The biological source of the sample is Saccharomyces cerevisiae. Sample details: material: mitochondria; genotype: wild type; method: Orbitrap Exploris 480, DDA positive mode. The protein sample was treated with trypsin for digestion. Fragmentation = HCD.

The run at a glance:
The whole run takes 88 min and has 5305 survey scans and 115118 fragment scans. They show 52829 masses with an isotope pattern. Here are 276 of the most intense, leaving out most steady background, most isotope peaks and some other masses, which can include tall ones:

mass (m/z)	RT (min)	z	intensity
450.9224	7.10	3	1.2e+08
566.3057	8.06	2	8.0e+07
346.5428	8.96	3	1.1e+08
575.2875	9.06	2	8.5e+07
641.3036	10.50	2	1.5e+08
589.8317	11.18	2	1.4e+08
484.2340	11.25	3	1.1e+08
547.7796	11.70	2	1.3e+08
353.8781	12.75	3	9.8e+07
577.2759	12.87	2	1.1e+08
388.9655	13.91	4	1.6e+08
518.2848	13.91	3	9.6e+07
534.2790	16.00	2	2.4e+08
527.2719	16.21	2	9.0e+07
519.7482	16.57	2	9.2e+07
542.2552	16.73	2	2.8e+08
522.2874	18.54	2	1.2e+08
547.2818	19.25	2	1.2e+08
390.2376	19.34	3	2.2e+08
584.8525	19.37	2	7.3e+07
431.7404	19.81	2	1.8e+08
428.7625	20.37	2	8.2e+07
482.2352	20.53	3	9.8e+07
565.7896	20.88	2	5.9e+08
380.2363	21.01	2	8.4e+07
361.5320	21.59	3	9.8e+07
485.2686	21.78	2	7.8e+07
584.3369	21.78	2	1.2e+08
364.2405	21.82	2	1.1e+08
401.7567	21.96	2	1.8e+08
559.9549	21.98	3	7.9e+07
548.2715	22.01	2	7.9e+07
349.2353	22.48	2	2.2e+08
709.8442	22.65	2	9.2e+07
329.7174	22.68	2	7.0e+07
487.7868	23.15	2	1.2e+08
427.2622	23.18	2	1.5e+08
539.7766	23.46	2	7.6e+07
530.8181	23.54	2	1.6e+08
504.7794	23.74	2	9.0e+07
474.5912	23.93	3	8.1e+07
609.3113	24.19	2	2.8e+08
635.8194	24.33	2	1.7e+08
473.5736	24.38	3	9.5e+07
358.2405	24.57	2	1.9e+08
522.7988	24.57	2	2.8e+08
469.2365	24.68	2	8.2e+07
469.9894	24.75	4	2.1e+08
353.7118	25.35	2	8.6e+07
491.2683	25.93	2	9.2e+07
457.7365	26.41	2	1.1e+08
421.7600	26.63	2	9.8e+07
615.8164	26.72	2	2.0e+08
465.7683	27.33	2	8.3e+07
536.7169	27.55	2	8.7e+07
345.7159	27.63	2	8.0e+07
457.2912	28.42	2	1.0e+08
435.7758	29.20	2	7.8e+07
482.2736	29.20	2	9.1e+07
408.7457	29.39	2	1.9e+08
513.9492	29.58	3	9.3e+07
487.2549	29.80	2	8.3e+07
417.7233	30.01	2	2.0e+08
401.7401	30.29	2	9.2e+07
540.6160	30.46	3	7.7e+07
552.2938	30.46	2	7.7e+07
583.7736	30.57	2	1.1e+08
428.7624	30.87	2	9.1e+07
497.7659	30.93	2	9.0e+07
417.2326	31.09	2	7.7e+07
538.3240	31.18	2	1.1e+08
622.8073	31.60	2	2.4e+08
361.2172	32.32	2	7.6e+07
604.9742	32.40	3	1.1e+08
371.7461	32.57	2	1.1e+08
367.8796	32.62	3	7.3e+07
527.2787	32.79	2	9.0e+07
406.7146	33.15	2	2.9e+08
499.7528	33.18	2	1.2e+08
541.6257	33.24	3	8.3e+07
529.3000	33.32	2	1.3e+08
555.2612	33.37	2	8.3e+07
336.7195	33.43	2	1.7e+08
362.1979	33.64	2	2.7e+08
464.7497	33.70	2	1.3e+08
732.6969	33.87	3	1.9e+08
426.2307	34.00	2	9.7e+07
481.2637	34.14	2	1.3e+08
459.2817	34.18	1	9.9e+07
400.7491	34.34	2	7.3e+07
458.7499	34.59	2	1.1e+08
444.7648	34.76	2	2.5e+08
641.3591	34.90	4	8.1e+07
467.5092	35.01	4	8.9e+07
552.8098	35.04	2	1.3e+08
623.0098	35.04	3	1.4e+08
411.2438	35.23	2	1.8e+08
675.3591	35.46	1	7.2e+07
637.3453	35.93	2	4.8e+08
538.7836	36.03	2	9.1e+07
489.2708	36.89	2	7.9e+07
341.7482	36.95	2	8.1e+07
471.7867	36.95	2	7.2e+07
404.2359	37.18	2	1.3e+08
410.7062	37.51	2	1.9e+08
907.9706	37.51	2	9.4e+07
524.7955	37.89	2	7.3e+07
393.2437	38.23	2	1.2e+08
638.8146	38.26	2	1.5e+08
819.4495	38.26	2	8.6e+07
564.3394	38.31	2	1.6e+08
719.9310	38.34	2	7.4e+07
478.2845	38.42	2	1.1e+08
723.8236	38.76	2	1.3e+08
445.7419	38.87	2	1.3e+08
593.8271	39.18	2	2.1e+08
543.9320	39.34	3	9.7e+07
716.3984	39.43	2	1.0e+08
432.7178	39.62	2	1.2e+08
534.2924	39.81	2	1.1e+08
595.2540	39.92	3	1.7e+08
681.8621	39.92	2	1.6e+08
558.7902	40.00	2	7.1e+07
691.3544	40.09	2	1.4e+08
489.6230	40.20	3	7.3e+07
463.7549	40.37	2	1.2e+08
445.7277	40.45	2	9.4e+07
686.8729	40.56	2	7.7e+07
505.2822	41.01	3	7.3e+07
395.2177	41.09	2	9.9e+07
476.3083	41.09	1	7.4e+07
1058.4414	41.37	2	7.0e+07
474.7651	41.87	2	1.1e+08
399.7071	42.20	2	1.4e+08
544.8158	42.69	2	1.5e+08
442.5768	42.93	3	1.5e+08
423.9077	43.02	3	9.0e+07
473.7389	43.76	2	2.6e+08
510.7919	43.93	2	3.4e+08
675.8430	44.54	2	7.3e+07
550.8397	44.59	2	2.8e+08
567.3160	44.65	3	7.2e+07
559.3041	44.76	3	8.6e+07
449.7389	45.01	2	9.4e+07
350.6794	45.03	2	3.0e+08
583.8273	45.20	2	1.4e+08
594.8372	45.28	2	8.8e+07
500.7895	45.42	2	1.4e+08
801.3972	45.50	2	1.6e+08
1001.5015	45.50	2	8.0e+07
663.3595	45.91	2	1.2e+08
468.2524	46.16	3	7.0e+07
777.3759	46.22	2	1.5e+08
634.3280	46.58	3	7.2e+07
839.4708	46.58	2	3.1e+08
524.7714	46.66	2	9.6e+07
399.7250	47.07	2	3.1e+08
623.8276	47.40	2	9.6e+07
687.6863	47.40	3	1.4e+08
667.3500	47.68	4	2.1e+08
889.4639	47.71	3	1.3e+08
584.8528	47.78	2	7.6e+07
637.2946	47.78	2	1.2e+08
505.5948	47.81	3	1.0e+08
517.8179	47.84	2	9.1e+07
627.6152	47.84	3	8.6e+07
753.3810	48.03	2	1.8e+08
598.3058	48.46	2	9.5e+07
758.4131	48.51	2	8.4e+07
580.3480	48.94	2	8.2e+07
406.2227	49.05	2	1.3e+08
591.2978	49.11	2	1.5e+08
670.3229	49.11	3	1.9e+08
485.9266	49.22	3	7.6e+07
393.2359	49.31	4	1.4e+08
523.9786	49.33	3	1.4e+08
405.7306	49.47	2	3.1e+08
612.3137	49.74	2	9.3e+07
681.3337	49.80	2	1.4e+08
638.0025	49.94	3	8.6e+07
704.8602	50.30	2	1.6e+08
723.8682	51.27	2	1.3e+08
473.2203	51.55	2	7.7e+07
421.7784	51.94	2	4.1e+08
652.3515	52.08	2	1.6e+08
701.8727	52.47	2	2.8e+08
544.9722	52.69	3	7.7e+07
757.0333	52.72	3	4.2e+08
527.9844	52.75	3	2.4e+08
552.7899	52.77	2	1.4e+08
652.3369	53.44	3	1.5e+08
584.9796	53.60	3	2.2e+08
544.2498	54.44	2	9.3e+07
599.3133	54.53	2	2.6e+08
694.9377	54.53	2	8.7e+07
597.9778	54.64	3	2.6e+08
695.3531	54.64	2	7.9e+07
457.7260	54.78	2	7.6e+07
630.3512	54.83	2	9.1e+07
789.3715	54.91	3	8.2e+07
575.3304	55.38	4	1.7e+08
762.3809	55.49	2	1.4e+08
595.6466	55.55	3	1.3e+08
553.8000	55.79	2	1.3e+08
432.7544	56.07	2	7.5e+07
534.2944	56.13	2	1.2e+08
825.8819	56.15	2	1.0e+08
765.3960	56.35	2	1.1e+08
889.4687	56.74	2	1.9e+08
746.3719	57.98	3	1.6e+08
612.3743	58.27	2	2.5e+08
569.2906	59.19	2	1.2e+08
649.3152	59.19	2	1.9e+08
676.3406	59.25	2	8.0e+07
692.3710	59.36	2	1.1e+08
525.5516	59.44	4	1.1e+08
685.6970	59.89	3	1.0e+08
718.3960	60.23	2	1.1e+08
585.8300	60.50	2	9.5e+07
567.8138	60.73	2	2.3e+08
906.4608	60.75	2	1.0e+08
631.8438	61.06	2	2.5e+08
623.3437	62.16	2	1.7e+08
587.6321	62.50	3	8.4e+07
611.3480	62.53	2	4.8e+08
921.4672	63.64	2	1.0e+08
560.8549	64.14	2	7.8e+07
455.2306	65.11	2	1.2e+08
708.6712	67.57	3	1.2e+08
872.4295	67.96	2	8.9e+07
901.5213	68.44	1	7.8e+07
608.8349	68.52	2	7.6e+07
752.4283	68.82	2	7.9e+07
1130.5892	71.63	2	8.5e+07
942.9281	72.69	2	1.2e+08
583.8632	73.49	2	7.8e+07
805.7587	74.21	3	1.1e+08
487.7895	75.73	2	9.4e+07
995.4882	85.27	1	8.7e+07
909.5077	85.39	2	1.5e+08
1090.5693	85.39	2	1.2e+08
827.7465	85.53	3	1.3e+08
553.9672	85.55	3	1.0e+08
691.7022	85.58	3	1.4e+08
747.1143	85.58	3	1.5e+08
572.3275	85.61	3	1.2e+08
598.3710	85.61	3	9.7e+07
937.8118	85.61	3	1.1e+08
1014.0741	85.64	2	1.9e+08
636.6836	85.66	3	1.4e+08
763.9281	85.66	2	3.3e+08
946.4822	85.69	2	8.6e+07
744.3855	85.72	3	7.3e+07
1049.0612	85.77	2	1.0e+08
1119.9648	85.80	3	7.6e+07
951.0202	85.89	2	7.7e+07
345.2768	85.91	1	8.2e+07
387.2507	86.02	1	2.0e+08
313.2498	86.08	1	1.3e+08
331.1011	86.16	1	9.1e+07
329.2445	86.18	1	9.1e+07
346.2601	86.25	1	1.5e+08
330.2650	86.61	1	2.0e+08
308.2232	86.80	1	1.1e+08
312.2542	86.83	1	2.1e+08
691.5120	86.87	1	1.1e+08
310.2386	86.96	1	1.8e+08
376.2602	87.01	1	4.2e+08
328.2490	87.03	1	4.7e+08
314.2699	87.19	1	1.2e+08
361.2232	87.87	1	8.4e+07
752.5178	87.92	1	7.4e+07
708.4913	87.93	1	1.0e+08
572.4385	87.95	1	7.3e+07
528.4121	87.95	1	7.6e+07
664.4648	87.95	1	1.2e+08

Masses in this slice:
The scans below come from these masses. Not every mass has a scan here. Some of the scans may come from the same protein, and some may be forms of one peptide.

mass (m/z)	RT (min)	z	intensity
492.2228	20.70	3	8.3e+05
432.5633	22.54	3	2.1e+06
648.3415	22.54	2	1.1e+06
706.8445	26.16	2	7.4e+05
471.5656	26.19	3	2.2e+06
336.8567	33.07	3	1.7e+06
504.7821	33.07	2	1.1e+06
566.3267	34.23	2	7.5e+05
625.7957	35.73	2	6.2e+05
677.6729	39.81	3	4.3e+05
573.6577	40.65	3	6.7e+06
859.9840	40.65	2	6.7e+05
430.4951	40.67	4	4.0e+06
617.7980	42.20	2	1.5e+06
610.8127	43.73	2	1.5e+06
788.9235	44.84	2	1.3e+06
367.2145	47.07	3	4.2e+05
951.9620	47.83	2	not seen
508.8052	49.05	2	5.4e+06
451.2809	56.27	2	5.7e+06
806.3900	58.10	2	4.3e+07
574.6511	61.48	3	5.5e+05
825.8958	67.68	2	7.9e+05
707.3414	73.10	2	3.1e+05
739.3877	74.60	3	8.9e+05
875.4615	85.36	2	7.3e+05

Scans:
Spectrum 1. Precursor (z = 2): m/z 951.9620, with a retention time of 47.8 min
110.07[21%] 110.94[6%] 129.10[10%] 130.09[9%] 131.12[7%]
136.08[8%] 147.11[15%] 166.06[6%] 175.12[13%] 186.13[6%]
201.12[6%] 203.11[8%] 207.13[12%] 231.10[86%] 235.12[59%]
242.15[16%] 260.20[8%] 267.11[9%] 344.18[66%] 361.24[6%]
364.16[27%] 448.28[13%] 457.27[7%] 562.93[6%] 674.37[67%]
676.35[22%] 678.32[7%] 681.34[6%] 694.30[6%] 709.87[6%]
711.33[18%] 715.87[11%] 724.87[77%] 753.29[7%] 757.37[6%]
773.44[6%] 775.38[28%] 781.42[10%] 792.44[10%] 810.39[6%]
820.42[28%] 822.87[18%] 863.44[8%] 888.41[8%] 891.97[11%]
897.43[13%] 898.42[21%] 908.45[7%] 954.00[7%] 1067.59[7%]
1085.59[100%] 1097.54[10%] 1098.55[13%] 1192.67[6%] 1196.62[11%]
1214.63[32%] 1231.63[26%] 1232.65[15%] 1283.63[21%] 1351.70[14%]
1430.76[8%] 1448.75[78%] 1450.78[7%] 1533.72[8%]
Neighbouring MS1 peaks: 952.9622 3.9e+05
Ranked matches:
1) LQESYGQTVSVGGMGFSR, 90%
Protein: Protoporphyrinogen oxidase (HEM14, P40012)
What each peak is: imm. Y (136.08) | y1 (175.12) | b2 (242.15) | b6 (678.32) | y7-NH3 (694.30) | y7 (711.33) | y8 (810.39) | y16-NH3²⁺ (822.87) | y9 (897.43) | y11 (1097.54)

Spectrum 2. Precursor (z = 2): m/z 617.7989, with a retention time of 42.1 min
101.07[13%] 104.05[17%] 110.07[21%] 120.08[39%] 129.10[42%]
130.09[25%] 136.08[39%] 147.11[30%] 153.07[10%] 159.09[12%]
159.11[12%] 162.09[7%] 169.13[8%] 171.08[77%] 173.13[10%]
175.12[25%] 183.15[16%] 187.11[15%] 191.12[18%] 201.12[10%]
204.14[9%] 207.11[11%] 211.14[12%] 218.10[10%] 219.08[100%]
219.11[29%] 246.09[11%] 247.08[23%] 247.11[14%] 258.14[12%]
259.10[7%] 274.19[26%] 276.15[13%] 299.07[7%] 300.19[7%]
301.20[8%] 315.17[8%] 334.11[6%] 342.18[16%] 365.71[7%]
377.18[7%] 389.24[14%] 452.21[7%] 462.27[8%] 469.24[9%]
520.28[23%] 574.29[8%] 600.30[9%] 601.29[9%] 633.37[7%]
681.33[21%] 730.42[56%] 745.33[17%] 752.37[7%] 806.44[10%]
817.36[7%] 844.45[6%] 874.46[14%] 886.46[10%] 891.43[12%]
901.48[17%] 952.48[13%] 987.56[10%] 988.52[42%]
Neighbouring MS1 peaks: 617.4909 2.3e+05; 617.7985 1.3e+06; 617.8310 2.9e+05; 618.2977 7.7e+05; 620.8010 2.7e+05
Ranked matches:
1) DMSGNPIMLEK, 99%
Protein: Protoporphyrinogen oxidase (HEM14, P40012)
What each peak is: imm. M (104.05) | y1-H2O (129.10) | y1-NH3 (130.09) | y1 (147.11) | a2 (219.08) | b2 (247.08) | y2-H2O (258.14) | int. SGN (259.10) | y2 (276.15) | b3 (334.11) | int. PIM (342.18) | y6²⁺ (365.71) | y3 (389.24) | y4 (520.28) | y5 (633.37) | y6 (730.42) | y7 (844.45) | y8 (901.48) | y9 (988.52)

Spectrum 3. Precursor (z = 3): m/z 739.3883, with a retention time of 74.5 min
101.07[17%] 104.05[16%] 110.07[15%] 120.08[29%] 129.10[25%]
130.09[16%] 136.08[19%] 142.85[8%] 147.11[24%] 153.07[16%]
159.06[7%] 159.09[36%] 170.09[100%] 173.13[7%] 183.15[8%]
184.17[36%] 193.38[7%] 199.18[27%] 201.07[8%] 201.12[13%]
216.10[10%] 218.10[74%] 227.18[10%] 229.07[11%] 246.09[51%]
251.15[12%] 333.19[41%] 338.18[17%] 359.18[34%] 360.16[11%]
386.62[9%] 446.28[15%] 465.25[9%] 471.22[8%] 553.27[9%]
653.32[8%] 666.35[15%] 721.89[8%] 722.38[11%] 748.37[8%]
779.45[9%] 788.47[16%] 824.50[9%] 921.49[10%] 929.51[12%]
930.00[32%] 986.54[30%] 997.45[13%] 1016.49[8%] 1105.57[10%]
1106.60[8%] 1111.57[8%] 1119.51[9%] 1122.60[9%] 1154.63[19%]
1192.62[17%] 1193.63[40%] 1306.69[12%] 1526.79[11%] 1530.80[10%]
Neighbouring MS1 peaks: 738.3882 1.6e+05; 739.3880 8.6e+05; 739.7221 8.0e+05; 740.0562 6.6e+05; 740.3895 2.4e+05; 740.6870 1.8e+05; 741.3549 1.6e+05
Ranked matches:
1) NMLSQISHISTSEGTLALWK, 90%
Protein: Mitochondrial RNA-splicing protein MRS3 (MRS3, P10566)
What each peak is: imm. Q (101.07) | imm. M (104.05) | imm. H (110.07) | y1-H2O (129.10) | y1-NH3 (130.09) | y1 (147.11) | imm. W (159.09) | a2 (218.10) | b2-NH3 (229.07) | b2 (246.09) | y2 (333.19) | int. ISH (338.18) | b3 (359.18) | y3 (446.28) | y13²⁺ (721.89) | y7 (788.47) | y9-H2O (986.54) | y10 (1105.57) | b10 (1111.57) | y11 (1192.62)

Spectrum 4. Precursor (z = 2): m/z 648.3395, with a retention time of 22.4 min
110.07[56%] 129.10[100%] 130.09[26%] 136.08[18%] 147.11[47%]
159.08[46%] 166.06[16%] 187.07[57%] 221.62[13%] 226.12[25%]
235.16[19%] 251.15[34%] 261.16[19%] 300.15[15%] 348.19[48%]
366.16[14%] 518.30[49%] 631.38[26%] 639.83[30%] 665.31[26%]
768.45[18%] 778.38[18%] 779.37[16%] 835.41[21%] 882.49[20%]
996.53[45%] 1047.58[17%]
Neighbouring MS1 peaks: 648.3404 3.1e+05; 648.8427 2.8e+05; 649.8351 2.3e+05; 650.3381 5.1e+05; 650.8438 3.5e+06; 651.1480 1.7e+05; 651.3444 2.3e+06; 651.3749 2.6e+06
Ranked matches:
1) DALNNHLGISNK, 99%
Protein: Protoporphyrinogen oxidase (HEM14, P40012)
What each peak is: imm. H (110.07) | y1-H2O (129.10) | y1-NH3 (130.09) | y1 (147.11) | a2 (159.08) | b2 (187.07) | int. HL (251.15) | y2 (261.16) | b3 (300.15) | y3 (348.19) | int. NNH (366.16) | y5 (518.30) | y6 (631.38) | p-NH3²⁺ (639.83) | b6 (665.31) | y7 (768.45) | b7 (778.38) | b8 (835.41) | y8 (882.49) | y9 (996.53)

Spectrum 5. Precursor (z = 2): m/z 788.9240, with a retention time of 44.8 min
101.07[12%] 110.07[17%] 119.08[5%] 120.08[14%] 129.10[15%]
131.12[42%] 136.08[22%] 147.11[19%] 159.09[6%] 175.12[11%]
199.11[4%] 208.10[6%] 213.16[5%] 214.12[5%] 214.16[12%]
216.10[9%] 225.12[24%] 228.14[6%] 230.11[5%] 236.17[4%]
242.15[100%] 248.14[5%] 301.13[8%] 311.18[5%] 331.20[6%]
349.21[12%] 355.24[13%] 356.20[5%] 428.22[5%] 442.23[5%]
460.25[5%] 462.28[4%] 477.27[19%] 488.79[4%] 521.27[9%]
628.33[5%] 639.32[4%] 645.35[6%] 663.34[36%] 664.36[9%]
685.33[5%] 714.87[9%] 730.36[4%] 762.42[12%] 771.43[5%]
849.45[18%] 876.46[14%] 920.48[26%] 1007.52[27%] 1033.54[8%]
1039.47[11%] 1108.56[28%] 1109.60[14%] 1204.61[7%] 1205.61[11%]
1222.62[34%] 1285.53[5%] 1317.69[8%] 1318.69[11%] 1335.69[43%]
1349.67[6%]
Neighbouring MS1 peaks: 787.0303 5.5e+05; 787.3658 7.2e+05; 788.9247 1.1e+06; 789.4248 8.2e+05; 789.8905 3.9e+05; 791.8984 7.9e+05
Ranked matches:
1) IQLNTSASVWQTTK, 99%
Protein: Mitochondrial RNA-splicing protein MRS3 (MRS3, P10566)
What each peak is: imm. Q (101.07) | y1-H2O (129.10) | y1 (147.11) | imm. W (159.09) | a2 (214.16) | int. NT (216.10) | b2-NH3 (225.12) | int. LN (228.14) | int. QT (230.11) | b2 (242.15) | y3-H2O (331.20) | y3 (349.21) | b3 (355.24) | int. QLN (356.20) | y4-NH3 (460.25) | y4 (477.27) | y5-H2O (645.35) | y5 (663.34) | y6 (762.42) | y7 (849.45) | y8 (920.48) | y9 (1007.52) | y10 (1108.56) | y11-H2O (1204.61) | y11 (1222.62) | y12-H2O (1317.69) | y12-H2O M+1 (1318.69) | y12 (1335.69)

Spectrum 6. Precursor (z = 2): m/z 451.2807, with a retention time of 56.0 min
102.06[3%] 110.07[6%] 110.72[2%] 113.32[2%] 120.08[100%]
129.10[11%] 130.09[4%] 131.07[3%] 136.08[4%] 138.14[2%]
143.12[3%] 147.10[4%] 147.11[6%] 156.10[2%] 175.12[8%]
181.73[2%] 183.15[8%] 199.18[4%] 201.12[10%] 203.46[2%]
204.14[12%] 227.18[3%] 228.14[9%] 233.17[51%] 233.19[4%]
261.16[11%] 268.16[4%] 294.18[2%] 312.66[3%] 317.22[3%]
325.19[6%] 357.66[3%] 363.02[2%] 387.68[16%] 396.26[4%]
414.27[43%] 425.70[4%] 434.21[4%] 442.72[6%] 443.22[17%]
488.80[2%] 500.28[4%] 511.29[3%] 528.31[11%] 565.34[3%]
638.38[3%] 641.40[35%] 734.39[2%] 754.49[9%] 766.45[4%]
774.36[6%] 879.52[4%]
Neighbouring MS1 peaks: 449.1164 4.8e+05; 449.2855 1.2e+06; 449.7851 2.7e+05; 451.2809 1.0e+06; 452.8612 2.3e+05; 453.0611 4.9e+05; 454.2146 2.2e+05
Ranked matches:
1) FLLNPLGK, 99%
Protein: Protoporphyrinogen oxidase (HEM14, P40012)
What each peak is: imm. F (120.08) | y1-H2O (129.10) | y1-NH3 (130.09) | y1 (147.11) | int. LL-CO (199.18) | y2 (204.14) | int. LL (227.18) | int. LN (228.14) | a2 (233.17) | b2 (261.16) | y3 (317.22) | int. LNP (325.19) | y4-H2O (396.26) | y4 (414.27) | y5-NH3 (511.29) | y5 (528.31) | y6 (641.40) | y7 (754.49)

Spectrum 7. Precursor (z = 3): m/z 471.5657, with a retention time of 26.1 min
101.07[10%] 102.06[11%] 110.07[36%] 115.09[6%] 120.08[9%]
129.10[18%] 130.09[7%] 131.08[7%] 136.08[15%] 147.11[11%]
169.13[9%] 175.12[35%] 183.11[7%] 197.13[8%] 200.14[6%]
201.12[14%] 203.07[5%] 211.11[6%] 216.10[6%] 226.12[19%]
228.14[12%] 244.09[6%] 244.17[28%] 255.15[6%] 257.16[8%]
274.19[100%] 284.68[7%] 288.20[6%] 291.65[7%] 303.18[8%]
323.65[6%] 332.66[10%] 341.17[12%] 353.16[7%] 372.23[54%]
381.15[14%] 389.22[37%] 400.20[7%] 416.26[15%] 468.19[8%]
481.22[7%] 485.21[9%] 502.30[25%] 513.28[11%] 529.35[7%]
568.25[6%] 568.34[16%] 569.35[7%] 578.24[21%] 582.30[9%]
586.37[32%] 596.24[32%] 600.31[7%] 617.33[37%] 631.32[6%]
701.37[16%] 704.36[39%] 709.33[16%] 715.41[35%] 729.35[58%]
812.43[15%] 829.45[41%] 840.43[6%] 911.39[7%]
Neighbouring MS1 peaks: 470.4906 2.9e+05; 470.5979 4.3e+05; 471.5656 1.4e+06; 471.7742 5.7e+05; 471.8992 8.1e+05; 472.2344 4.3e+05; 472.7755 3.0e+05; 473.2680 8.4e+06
Ranked matches:
1) DGAHSQLSDIDVR, 99%
Protein: Putative pterin-4-alpha-carbinolamine dehydratase (YHL018W, P38744)
What each peak is: imm. Q (101.07) | imm. H (110.07) | y1 (175.12) | int. LS-H2O (183.11) | int. LS (201.12) | int. SD (203.07) | a3 (216.10) | b3 (244.09) | y2-NH3 (257.16) | y2 (274.19) | a4 (353.16) | b4 (381.15) | y3 (389.22) | b5 (468.19) | y4 (502.30) | a6 (568.25) | b6-H2O (578.24) | b6 (596.24) | y5-NH3 (600.31) | y5 (617.33) | y6 (704.36) | b7 (709.33) | b9 (911.39)
Probably mixed in: RENLSEIPVPQK, charge 3, m/z 470.60; its peaks: y1 (147.11) | y3 (372.23) | b3 (400.20) | b4 (513.28) | b6 (729.35)

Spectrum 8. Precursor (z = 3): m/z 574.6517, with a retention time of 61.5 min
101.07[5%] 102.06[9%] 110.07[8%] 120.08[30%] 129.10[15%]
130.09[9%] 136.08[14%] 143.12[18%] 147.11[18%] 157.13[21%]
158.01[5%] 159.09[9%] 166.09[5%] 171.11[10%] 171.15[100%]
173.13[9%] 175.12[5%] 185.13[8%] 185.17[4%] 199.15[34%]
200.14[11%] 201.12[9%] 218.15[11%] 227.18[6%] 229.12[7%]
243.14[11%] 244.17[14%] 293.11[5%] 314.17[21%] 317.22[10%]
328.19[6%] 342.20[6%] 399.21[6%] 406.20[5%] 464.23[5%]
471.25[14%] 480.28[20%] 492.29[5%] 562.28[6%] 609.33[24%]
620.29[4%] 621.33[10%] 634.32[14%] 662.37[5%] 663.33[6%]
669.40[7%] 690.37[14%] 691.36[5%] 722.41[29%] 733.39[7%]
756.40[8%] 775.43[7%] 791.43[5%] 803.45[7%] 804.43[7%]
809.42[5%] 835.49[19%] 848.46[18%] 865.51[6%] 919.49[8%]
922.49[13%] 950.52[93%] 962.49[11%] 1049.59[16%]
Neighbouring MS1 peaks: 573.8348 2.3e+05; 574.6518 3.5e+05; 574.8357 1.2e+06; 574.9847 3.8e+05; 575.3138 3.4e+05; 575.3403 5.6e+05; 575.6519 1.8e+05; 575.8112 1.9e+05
Ranked matches:
1) KYPMLGLAGGLETFPK, 99%
Protein: Protoporphyrinogen oxidase (HEM14, P40012)
What each peak is: imm. E (102.06) | imm. F (120.08) | y1-H2O (129.10) | y1-NH3 (130.09) | imm. Y (136.08) | y1 (147.11) | y2 (244.17) | y4 (492.29) | y5 (621.33) | a6 (662.37) | b6 (690.37) | y7 (791.43) | b7 (803.45) | y8 (848.46) | y9 (919.49)

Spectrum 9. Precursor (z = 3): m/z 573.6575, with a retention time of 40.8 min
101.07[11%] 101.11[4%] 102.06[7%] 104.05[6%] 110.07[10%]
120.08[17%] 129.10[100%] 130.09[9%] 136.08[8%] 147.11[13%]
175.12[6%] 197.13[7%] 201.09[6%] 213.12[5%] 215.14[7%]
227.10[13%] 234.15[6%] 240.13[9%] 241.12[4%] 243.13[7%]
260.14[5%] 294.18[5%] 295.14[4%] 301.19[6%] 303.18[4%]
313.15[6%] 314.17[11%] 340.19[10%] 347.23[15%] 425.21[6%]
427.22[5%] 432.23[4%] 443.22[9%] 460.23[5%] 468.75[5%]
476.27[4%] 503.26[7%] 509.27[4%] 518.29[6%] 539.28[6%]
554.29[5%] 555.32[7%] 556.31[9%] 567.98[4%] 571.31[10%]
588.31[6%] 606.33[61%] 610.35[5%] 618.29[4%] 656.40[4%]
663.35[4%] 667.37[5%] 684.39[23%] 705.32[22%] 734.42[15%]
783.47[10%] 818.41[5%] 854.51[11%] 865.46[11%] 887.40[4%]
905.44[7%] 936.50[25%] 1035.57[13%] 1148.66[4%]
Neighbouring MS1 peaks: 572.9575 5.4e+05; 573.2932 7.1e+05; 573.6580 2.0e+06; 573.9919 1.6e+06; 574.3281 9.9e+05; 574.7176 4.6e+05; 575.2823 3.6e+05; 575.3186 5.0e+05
Ranked matches:
1) KELEALVAMKPSQFK, 99%
Protein: NADH-cytochrome b5 reductase 1 (CBR1, P38626)
What each peak is: imm. Q (101.07) | a1 (101.11) | imm. E (102.06) | imm. M (104.05) | imm. F (120.08) | y1-H2O (129.10) | y1-NH3 (130.09) | y1 (147.11) | int. EA (201.09) | int. EL-CO (215.14) | b2-H2O (240.13) | b2-NH3 (241.12) | int. EL (243.13) | int. MK (260.14) | y2 (294.18) | int. PSQ-H2O (295.14) | int. PSQ (313.15) | int. LEA (314.17) | y8²⁺ (468.75) | y4 (509.27) | y9²⁺ (518.29) | b5-NH3 (554.29) | p-NH3³⁺ (567.98) | b5 (571.31) | y5-H2O (588.31) | y5 (606.33) | y11²⁺ (610.35) | a6 (656.40) | b6-NH3 (667.37) | b6 (684.39) | y6 (734.42) | b7 (783.47) | b8 (854.51) | y7 (865.46) | y8 (936.50) | y9 (1035.57) | y10 (1148.66)

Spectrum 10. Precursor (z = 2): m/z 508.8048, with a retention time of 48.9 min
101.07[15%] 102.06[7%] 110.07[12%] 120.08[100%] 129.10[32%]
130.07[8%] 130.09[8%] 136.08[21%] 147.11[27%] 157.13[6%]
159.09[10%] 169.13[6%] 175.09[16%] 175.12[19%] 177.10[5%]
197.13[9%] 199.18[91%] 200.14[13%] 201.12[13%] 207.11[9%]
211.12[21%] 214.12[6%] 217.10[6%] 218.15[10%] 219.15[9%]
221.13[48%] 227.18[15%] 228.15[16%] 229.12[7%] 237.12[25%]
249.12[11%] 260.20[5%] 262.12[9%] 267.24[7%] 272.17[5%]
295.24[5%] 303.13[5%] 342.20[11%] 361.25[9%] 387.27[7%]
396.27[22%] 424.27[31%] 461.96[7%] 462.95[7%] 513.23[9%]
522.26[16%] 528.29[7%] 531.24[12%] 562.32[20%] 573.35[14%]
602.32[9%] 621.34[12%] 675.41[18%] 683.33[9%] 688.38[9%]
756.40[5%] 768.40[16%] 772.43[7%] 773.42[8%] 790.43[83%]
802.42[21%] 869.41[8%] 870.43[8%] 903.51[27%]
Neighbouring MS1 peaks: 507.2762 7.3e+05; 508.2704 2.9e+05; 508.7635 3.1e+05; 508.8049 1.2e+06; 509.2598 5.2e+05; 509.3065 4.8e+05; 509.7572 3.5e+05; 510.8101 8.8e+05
Ranked matches:
1) LLDLSNTLK, 99%
Protein: Protoporphyrinogen oxidase (HEM14, P40012)
What each peak is: y1-H2O (129.10) | y1-NH3 (130.09) | y1 (147.11) | a2 (199.18) | b2 (227.18) | y2 (260.20) | int. SNT (303.13) | b3 (342.20) | y3 (361.25) | y5 (562.32) | y6 (675.41) | y7-H2O (772.43) | y7 (790.43)

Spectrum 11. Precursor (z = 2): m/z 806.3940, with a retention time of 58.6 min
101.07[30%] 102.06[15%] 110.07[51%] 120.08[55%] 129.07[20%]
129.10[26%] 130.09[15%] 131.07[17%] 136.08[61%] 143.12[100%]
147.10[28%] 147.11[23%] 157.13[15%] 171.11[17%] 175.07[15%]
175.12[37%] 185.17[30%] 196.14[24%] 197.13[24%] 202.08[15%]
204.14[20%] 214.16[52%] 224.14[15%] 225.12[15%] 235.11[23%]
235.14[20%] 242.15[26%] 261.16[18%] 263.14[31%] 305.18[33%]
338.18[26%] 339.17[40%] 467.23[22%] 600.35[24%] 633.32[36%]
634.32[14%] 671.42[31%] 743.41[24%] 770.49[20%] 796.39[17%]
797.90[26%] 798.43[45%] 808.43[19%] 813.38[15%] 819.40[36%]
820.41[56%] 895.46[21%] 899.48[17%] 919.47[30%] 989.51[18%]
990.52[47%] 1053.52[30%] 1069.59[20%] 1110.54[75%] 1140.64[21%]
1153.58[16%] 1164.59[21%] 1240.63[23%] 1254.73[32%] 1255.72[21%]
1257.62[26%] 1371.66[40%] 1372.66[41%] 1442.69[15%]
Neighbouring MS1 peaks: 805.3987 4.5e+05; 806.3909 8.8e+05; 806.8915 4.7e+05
Ranked matches: no reliable match

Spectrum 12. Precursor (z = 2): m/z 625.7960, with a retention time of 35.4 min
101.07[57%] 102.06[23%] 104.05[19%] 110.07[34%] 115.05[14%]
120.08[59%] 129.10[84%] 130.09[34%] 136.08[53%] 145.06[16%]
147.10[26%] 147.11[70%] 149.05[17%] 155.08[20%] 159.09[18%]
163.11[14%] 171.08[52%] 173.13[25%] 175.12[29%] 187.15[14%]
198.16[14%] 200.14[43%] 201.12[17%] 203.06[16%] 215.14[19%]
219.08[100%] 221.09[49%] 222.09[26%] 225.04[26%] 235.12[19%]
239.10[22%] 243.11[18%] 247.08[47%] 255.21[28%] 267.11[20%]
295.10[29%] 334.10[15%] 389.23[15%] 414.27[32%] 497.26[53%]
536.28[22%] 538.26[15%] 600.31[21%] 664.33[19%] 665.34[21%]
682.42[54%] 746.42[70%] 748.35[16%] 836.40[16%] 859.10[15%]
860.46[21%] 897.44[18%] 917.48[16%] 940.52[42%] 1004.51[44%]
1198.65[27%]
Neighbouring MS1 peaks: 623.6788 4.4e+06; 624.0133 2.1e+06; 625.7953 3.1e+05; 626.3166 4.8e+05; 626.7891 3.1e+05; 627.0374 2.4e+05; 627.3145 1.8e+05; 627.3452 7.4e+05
Against scan 2, this peptide measures about 15.99 Da heavier. Shared peaks include that scan's b2 and y1. Shifted by that mass: scan 2's y4 to 536.28, y6 to 746.42, y7 to 860.46, y8 to 917.48, y9 to 1004.51.
Ranked matches:
1) DMSGNPIM[+15.9949]LEK, 99%
Protein: Protoporphyrinogen oxidase (HEM14, P40012)
What each peak is: imm. E (102.06) | imm. M (104.05) | y1-H2O (129.10) | y1-NH3 (130.09) | y1 (147.11) | a2 (219.08) | b2 (247.08) | y4 (536.28) | int. PIM[+15.9949]LE (600.31) | y6-CH4SO (682.42) | y6 (746.42) | y7 (860.46) | y8 (917.48) | y9-CH4SO (940.52) | y9 (1004.51)

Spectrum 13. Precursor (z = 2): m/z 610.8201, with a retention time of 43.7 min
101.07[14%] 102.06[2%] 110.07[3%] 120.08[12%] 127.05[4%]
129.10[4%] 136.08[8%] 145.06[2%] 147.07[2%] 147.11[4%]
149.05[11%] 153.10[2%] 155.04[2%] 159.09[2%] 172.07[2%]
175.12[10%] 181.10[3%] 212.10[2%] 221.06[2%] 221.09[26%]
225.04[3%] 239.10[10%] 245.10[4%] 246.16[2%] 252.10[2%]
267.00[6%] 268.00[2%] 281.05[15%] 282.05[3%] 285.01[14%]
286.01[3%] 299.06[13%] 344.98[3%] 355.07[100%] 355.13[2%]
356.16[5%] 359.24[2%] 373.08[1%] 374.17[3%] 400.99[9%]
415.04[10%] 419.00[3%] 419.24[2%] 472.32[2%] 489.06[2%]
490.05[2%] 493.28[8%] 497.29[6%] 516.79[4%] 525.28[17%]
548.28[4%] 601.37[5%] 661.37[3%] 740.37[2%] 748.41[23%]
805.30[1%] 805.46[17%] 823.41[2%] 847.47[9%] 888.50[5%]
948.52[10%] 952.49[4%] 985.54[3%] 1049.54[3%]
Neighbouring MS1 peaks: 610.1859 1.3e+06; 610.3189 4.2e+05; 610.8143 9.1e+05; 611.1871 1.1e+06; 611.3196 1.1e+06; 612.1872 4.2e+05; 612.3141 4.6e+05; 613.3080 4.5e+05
Ranked matches:
1) GSQTVSLEIMR, 99%
Protein: Mitochondrial RNA-splicing protein MRS3 (MRS3, P10566)
What each peak is: imm. Q (101.07) | imm. E (102.06) | b2-H2O (127.05) | b2 (145.06) | y1 (175.12) | b4-H2O (356.16) | b4 (374.17) | y3 (419.24) | y4 (548.28) | y5 (661.37) | y6 (748.41) | y7 (847.47) | y8 (948.52)
Probably mixed in: GNPM[+15.9949]GFEIIAR, charge 2, m/z 610.81; its peaks: b2 (172.07) | y2 (246.16) | y3 (359.24) | y4 (472.32) | y5 (601.37) | y7 (805.46) | y9 (1049.54)

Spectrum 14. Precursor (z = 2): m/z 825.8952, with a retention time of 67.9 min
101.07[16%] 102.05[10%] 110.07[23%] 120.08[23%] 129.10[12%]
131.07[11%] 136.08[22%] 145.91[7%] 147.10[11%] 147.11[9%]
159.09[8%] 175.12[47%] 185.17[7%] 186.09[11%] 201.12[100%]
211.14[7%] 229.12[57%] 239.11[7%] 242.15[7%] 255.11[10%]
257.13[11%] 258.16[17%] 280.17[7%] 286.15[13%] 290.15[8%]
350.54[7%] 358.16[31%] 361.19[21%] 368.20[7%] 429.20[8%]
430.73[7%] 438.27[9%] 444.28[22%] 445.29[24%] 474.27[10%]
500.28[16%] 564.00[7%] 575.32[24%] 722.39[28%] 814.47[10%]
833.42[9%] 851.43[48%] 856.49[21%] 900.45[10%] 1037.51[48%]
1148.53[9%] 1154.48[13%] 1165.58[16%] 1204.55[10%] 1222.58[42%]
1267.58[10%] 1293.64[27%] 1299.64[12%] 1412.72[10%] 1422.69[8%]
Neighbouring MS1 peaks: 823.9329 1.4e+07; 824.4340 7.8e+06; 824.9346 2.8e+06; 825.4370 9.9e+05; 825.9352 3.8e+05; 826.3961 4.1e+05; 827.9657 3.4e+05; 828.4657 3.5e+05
Ranked matches:
1) DLEAGQWEFTIADR, 99%
Protein: Protoporphyrinogen oxidase (HEM14, P40012)
What each peak is: imm. Q (101.07) | imm. E (102.05) | imm. F (120.08) | imm. W (159.09) | y1 (175.12) | int. GQ (186.09) | a2 (201.12) | b2 (229.12) | int. AGQ (257.13) | y2 (290.15) | b3 (358.16) | y3 (361.19) | b4 (429.20) | y4 (474.27) | y5 (575.32) | y6 (722.39) | y7-H2O (833.42) | y7 (851.43) | y8 (1037.51) | y9-NH3 (1148.53) | y9 (1165.58) | y10-H2O (1204.55) | y10 (1222.58) | y11 (1293.64) | y12 (1422.69)

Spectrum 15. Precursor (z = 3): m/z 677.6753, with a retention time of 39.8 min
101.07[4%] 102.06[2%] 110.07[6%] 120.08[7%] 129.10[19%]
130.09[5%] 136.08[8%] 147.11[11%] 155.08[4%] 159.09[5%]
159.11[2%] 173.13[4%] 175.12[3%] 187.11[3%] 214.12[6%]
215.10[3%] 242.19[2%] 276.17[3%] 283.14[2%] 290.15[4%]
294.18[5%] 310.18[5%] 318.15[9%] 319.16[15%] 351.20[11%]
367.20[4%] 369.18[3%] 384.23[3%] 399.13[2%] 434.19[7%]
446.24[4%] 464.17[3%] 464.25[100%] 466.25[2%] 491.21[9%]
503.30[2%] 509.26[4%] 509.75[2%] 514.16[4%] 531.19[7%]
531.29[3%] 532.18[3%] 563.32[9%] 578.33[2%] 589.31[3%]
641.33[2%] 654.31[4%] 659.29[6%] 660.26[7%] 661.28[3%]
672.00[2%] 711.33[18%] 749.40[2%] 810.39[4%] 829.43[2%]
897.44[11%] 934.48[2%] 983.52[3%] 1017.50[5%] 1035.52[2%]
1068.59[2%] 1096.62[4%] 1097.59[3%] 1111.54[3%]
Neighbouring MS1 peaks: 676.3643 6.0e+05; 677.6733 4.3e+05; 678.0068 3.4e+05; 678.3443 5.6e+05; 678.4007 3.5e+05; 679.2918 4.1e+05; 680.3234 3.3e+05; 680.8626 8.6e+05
Compared with scan 1, this peptide measures about 128.09 Da heavier. The peaks in common include scan 1's y1, y7, y8 and y9.
Ranked matches:
1) KLQESYGQTVSVGGMGFSR, 99%
Protein: Protoporphyrinogen oxidase (HEM14, P40012)
What each peak is: imm. Q (101.07) | imm. E (102.06) | imm. F (120.08) | imm. Y (136.08) | y1 (175.12) | b2 (242.19) | y4 (466.25) | b9-H2O²⁺ (509.26) | b9-NH3²⁺ (509.75) | y6 (654.31) | p-NH3³⁺ (672.00) | y7 (711.33) | b6 (749.40) | y8 (810.39) | y9 (897.44) | b8 (934.48) | b9-H2O (1017.50) | b9 (1035.52)

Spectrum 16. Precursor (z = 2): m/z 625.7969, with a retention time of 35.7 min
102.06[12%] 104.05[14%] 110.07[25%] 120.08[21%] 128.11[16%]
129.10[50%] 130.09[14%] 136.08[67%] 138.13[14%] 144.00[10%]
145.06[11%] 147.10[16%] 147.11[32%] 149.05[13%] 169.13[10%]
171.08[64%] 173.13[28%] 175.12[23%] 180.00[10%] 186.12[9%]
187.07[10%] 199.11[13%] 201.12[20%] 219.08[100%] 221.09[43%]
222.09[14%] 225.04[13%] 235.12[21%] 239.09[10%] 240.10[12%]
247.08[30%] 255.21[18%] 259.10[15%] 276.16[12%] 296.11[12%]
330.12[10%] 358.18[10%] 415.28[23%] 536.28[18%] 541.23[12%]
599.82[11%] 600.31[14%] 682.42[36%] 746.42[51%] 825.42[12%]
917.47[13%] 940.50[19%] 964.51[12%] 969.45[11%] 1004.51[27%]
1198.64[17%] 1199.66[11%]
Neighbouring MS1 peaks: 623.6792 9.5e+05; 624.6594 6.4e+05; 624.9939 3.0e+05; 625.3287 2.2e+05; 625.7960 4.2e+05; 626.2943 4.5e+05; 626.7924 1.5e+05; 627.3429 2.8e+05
Same precursor as scan 12 and at about the same time. The peaks in common include scan 12's b2, y1, y4, y6 and y9.
Ranked matches:
1) DMSGNPIM[+15.9949]LEK, 99%
Protein: Protoporphyrinogen oxidase (HEM14, P40012)
What each peak is: imm. E (102.06) | imm. M (104.05) | y1-H2O (129.10) | y1-NH3 (130.09) | y1 (147.11) | a2 (219.08) | b2 (247.08) | int. SGN (259.10) | y2 (276.16) | int. PIM[+15.9949] (358.18) | y4 (536.28) | int. PIM[+15.9949]LE (600.31) | y6-CH4SO (682.42) | y6 (746.42) | y9 (1004.51)

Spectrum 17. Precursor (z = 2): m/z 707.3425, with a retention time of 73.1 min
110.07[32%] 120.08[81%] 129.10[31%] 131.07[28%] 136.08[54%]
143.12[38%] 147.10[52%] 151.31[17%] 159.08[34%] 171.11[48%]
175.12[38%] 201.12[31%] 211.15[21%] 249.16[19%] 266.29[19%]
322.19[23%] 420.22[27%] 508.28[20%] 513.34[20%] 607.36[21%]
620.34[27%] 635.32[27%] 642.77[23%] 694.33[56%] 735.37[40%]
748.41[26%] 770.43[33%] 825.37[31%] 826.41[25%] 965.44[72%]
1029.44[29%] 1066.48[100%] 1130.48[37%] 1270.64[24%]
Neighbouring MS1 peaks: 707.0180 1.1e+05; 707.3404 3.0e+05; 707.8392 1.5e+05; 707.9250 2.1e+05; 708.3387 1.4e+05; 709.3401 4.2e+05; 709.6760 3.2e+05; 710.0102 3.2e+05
Ranked matches:
1) GLITGM[+15.9949]MGEWFR, 95%
Protein: Protoporphyrinogen oxidase (HEM14, P40012)
What each peak is: imm. F (120.08) | a2 (143.12) | b2 (171.11) | y1 (175.12) | y2 (322.19) | y3 (508.28) | y5 (694.33) | y6 (825.37) | y8-CH4SO (965.44) | y8 (1029.44) | y9 (1130.48)

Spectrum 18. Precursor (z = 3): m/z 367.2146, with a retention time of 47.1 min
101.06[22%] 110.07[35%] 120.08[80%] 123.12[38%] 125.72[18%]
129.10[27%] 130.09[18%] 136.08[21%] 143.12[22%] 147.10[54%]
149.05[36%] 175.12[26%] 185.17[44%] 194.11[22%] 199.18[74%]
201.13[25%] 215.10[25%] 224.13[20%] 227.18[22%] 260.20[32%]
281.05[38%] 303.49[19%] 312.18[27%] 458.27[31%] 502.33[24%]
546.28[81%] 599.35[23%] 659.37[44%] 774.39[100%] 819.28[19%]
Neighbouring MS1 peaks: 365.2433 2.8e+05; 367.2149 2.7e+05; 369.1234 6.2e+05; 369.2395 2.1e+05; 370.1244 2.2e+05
Ranked matches:
1) IIVDLSFHR, 95%
Protein: Ethanol acetyltransferase 1 (EAT1, P53208)
What each peak is: imm. H (110.07) | imm. F (120.08) | y1 (175.12) | a2 (199.18) | int. VD (215.10) | b2 (227.18) | y2 (312.18) | y4 (546.28) | y5 (659.37) | y6 (774.39)

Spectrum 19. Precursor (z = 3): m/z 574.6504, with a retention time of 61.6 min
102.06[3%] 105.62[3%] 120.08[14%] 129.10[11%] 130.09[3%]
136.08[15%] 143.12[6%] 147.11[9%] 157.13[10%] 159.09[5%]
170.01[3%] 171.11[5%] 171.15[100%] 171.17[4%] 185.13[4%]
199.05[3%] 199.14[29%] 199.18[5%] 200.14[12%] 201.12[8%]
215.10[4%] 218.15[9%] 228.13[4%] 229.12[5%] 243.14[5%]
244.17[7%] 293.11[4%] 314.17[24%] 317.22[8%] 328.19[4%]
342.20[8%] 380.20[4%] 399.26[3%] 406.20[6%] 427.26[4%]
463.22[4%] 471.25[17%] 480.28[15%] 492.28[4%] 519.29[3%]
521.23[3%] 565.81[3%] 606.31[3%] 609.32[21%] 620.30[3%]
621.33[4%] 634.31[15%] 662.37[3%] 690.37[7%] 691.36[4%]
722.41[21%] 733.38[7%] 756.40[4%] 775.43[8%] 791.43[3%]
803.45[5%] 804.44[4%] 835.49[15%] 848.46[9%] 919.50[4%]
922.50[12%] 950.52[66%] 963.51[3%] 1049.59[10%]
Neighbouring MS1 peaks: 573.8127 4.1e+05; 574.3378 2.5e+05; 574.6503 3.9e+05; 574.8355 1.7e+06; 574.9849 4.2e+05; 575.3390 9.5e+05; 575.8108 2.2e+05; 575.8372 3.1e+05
The same precursor as scan 8 and at about the same time. Recurring here: scan 8's b7, y1, y2, y4, y5, y7, y8 and y9.
Ranked matches:
1) KYPMLGLAGGLETFPK, 90%
Protein: Protoporphyrinogen oxidase (HEM14, P40012)
What each peak is: imm. E (102.06) | imm. F (120.08) | y1-H2O (129.10) | y1-NH3 (130.09) | imm. Y (136.08) | y1 (147.11) | y2 (244.17) | y4 (492.28) | y5 (621.33) | b6 (690.37) | y7 (791.43) | b7 (803.45) | y8 (848.46) | y9 (919.50)

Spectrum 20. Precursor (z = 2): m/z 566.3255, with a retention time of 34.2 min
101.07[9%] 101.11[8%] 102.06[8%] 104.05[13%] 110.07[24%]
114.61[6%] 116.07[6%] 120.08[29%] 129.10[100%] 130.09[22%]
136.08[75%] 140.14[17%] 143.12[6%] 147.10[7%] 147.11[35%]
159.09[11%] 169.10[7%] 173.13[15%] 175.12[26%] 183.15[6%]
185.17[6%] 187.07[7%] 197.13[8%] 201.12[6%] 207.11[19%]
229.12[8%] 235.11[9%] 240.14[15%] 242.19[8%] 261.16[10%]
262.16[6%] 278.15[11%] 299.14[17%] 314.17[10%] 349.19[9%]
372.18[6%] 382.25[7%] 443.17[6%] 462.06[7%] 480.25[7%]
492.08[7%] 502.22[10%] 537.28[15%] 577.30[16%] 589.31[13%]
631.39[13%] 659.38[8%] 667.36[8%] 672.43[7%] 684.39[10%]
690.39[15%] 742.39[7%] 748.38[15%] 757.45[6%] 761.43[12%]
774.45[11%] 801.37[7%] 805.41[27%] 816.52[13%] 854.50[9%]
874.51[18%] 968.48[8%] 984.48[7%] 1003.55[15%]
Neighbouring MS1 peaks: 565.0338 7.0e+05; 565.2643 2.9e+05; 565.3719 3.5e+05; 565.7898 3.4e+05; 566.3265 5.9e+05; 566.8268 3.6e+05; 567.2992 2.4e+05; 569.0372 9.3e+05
Against scan 9, this peptide measures about 587.31 Da lighter. Recurring here: that scan's b6, b8 and y1. Moved by the same mass: scan 9's y7 to 278.15 (y2 here), y8 to 349.19 (y3 here).
Ranked matches:
1) KELEALVAMK, 99%
Protein: NADH-cytochrome b5 reductase 1 (CBR1, P38626)
What each peak is: a1 (101.11) | imm. E (102.06) | imm. M (104.05) | y1-H2O (129.10) | y1-NH3 (130.09) | y1 (147.11) | b2-H2O (240.14) | y2 (278.15) | int. LEA (314.17) | y3 (349.19) | int. ELE (372.18) | b6-NH3 (667.36) | b6 (684.39) | y7 (761.43) | b8 (854.50) | y8 (874.51) | y9 (1003.55)

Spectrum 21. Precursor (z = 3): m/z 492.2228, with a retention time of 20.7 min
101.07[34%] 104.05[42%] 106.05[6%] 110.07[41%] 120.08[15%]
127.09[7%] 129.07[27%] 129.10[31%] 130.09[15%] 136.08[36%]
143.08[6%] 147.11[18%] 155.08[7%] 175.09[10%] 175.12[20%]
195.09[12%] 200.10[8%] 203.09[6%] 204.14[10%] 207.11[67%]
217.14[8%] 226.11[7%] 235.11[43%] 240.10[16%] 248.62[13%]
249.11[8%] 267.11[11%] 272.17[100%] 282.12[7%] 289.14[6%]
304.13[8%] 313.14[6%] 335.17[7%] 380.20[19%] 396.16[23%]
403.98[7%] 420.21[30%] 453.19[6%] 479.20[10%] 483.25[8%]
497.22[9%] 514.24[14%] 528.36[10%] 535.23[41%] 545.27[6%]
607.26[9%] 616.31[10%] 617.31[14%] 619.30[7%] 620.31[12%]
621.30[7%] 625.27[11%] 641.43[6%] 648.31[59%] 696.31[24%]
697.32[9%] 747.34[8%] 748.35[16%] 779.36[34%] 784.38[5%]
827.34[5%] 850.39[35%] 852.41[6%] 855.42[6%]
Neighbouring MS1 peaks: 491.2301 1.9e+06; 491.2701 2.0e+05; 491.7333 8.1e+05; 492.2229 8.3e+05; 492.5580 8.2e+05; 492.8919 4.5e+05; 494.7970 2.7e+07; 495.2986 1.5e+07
Ranked matches:
1) HGSNTQAMIDNMR, 99%
Protein: Protoporphyrinogen oxidase (HEM14, P40012)
What each peak is: imm. Q (101.07) | imm. M (104.05) | imm. H (110.07) | int. AM-CO (175.09) | y1 (175.12) | b2 (195.09) | int. QA (200.10) | int. AM (203.09) | b5-H2O²⁺ (240.10) | b5²⁺ (249.11) | b3 (282.12) | y2-NH3 (289.14) | b6-H2O²⁺ (304.13) | b6²⁺ (313.14) | b4 (396.16) | y3 (420.21) | b5-H2O (479.20) | b5 (497.22) | y4 (535.23) | b6-H2O (607.26) | b6 (625.27) | y5 (648.31) | b7 (696.31) | y6 (779.36) | b8 (827.34) | y7 (850.39)

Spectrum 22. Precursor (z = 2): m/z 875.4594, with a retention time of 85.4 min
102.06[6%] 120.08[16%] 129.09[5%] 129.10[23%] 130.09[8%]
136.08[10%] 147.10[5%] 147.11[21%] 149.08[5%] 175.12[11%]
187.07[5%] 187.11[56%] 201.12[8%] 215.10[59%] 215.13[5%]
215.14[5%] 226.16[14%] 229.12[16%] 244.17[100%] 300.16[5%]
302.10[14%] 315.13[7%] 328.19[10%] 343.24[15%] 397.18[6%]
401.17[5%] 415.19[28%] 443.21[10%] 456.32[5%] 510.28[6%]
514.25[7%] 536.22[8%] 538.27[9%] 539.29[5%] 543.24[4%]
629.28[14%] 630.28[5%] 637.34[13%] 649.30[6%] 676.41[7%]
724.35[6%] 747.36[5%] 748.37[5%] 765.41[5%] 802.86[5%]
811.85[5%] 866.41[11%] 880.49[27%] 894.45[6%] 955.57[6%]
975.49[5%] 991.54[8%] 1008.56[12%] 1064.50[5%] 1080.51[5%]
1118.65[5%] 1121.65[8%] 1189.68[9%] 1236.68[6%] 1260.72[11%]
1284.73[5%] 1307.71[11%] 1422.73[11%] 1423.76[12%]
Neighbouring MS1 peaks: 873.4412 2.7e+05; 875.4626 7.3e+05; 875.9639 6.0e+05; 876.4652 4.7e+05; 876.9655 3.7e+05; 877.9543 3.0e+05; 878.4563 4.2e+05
Ranked matches:
1) DVIDADLQGFGYLVPK, 99%
Protein: Protoporphyrinogen oxidase (HEM14, P40012)
What each peak is: imm. F (120.08) | y1-H2O (129.10) | y1-NH3 (130.09) | imm. Y (136.08) | y1 (147.11) | int. DA (187.07) | a2 (187.11) | int. ID-CO (201.12) | b2 (215.10) | y2-H2O (226.16) | int. ID (229.12) | y2 (244.17) | int. IDA (300.16) | int. DAD (302.10) | b3 (328.19) | y3 (343.24) | int. IDAD (415.19) | b4 (443.21) | y4 (456.32) | b5 (514.25) | b6 (629.28) | y6 (676.41) | b7-H2O (724.35) | y8 (880.49) | y9-NH3 (991.54) | y9 (1008.56) | y10 (1121.65) | y11 (1236.68) | y12 (1307.71) | y13 (1422.73)

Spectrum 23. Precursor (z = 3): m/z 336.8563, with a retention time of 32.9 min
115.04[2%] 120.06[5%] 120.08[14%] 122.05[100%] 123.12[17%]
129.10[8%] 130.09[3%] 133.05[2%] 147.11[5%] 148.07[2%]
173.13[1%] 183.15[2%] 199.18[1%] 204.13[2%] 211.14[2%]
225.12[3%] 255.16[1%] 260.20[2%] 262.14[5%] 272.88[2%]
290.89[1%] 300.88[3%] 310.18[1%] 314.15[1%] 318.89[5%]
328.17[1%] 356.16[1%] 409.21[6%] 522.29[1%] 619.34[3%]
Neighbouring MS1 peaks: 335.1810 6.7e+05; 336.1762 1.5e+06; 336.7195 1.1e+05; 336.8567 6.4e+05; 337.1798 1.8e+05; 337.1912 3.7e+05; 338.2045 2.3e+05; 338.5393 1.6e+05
Ranked matches:
1) NFKPLFDK, 99%
Protein: Protoporphyrinogen oxidase (HEM14, P40012)
What each peak is: imm. F (120.08) | y1-H2O (129.10) | y1-NH3 (130.09) | y1 (147.11) | y2 (262.14) | y5²⁺ (310.18) | y3 (409.21) | y4 (522.29) | y5 (619.34)

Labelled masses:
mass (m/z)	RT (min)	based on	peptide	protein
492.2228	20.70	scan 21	HGSNTQAMIDNMR	HEM14
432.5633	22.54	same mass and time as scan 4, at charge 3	DALNNHLGISNK	HEM14
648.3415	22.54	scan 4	DALNNHLGISNK	HEM14
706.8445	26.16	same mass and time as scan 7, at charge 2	DGAHSQLSDIDVR	YHL018W
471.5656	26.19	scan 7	DGAHSQLSDIDVR	YHL018W
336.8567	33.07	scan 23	NFKPLFDK	HEM14
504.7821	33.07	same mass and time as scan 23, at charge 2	NFKPLFDK	HEM14
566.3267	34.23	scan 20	KELEALVAMK	CBR1
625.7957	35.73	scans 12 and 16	DMSGNPIM[+15.9949]LEK	HEM14
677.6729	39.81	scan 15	KLQESYGQTVSVGGMGFSR	HEM14
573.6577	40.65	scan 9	KELEALVAMKPSQFK	CBR1
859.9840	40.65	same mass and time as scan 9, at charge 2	KELEALVAMKPSQFK	CBR1
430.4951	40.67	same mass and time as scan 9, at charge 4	KELEALVAMKPSQFK	CBR1
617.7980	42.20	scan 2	DMSGNPIMLEK	HEM14
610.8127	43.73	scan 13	GSQTVSLEIMR	MRS3
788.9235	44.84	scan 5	IQLNTSASVWQTTK	MRS3
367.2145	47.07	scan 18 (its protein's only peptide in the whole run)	IIVDLSFHR	EAT1 (rests on one peptide)
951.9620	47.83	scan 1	LQESYGQTVSVGGMGFSR	HEM14
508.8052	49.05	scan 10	LLDLSNTLK	HEM14
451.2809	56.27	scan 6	FLLNPLGK	HEM14
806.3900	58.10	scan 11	no label	-
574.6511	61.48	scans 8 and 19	KYPMLGLAGGLETFPK	HEM14
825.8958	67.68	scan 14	DLEAGQWEFTIADR	HEM14
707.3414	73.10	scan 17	GLITGM[+15.9949]MGEWFR	HEM14
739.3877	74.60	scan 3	NMLSQISHISTSEGTLALWK	MRS3
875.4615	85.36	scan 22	DVIDADLQGFGYLVPK	HEM14

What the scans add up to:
- Scans 1, 2, 4, 6, 8, 10, 12, 14, 15, 16, 17, 19, 21, 22 and 23: 12 peptides of Protoporphyrinogen oxidase (HEM14, P40012). These scans cover residues 59-69, 131-150, 211-223, 256-280, 372-387, 407-414, 457-482 and 501-519 of its 539 residues.
- Scans 3, 5 and 13: 3 peptides of Mitochondrial RNA-splicing protein MRS3 (MRS3, P10566). These scans cover residues 73-92, 158-171 and 251-261 of its 314 residues.
- Scans 9 and 20: 2 peptides of NADH-cytochrome b5 reductase 1 (CBR1, P38626). These scans cover residues 194-208 of its 284 residues.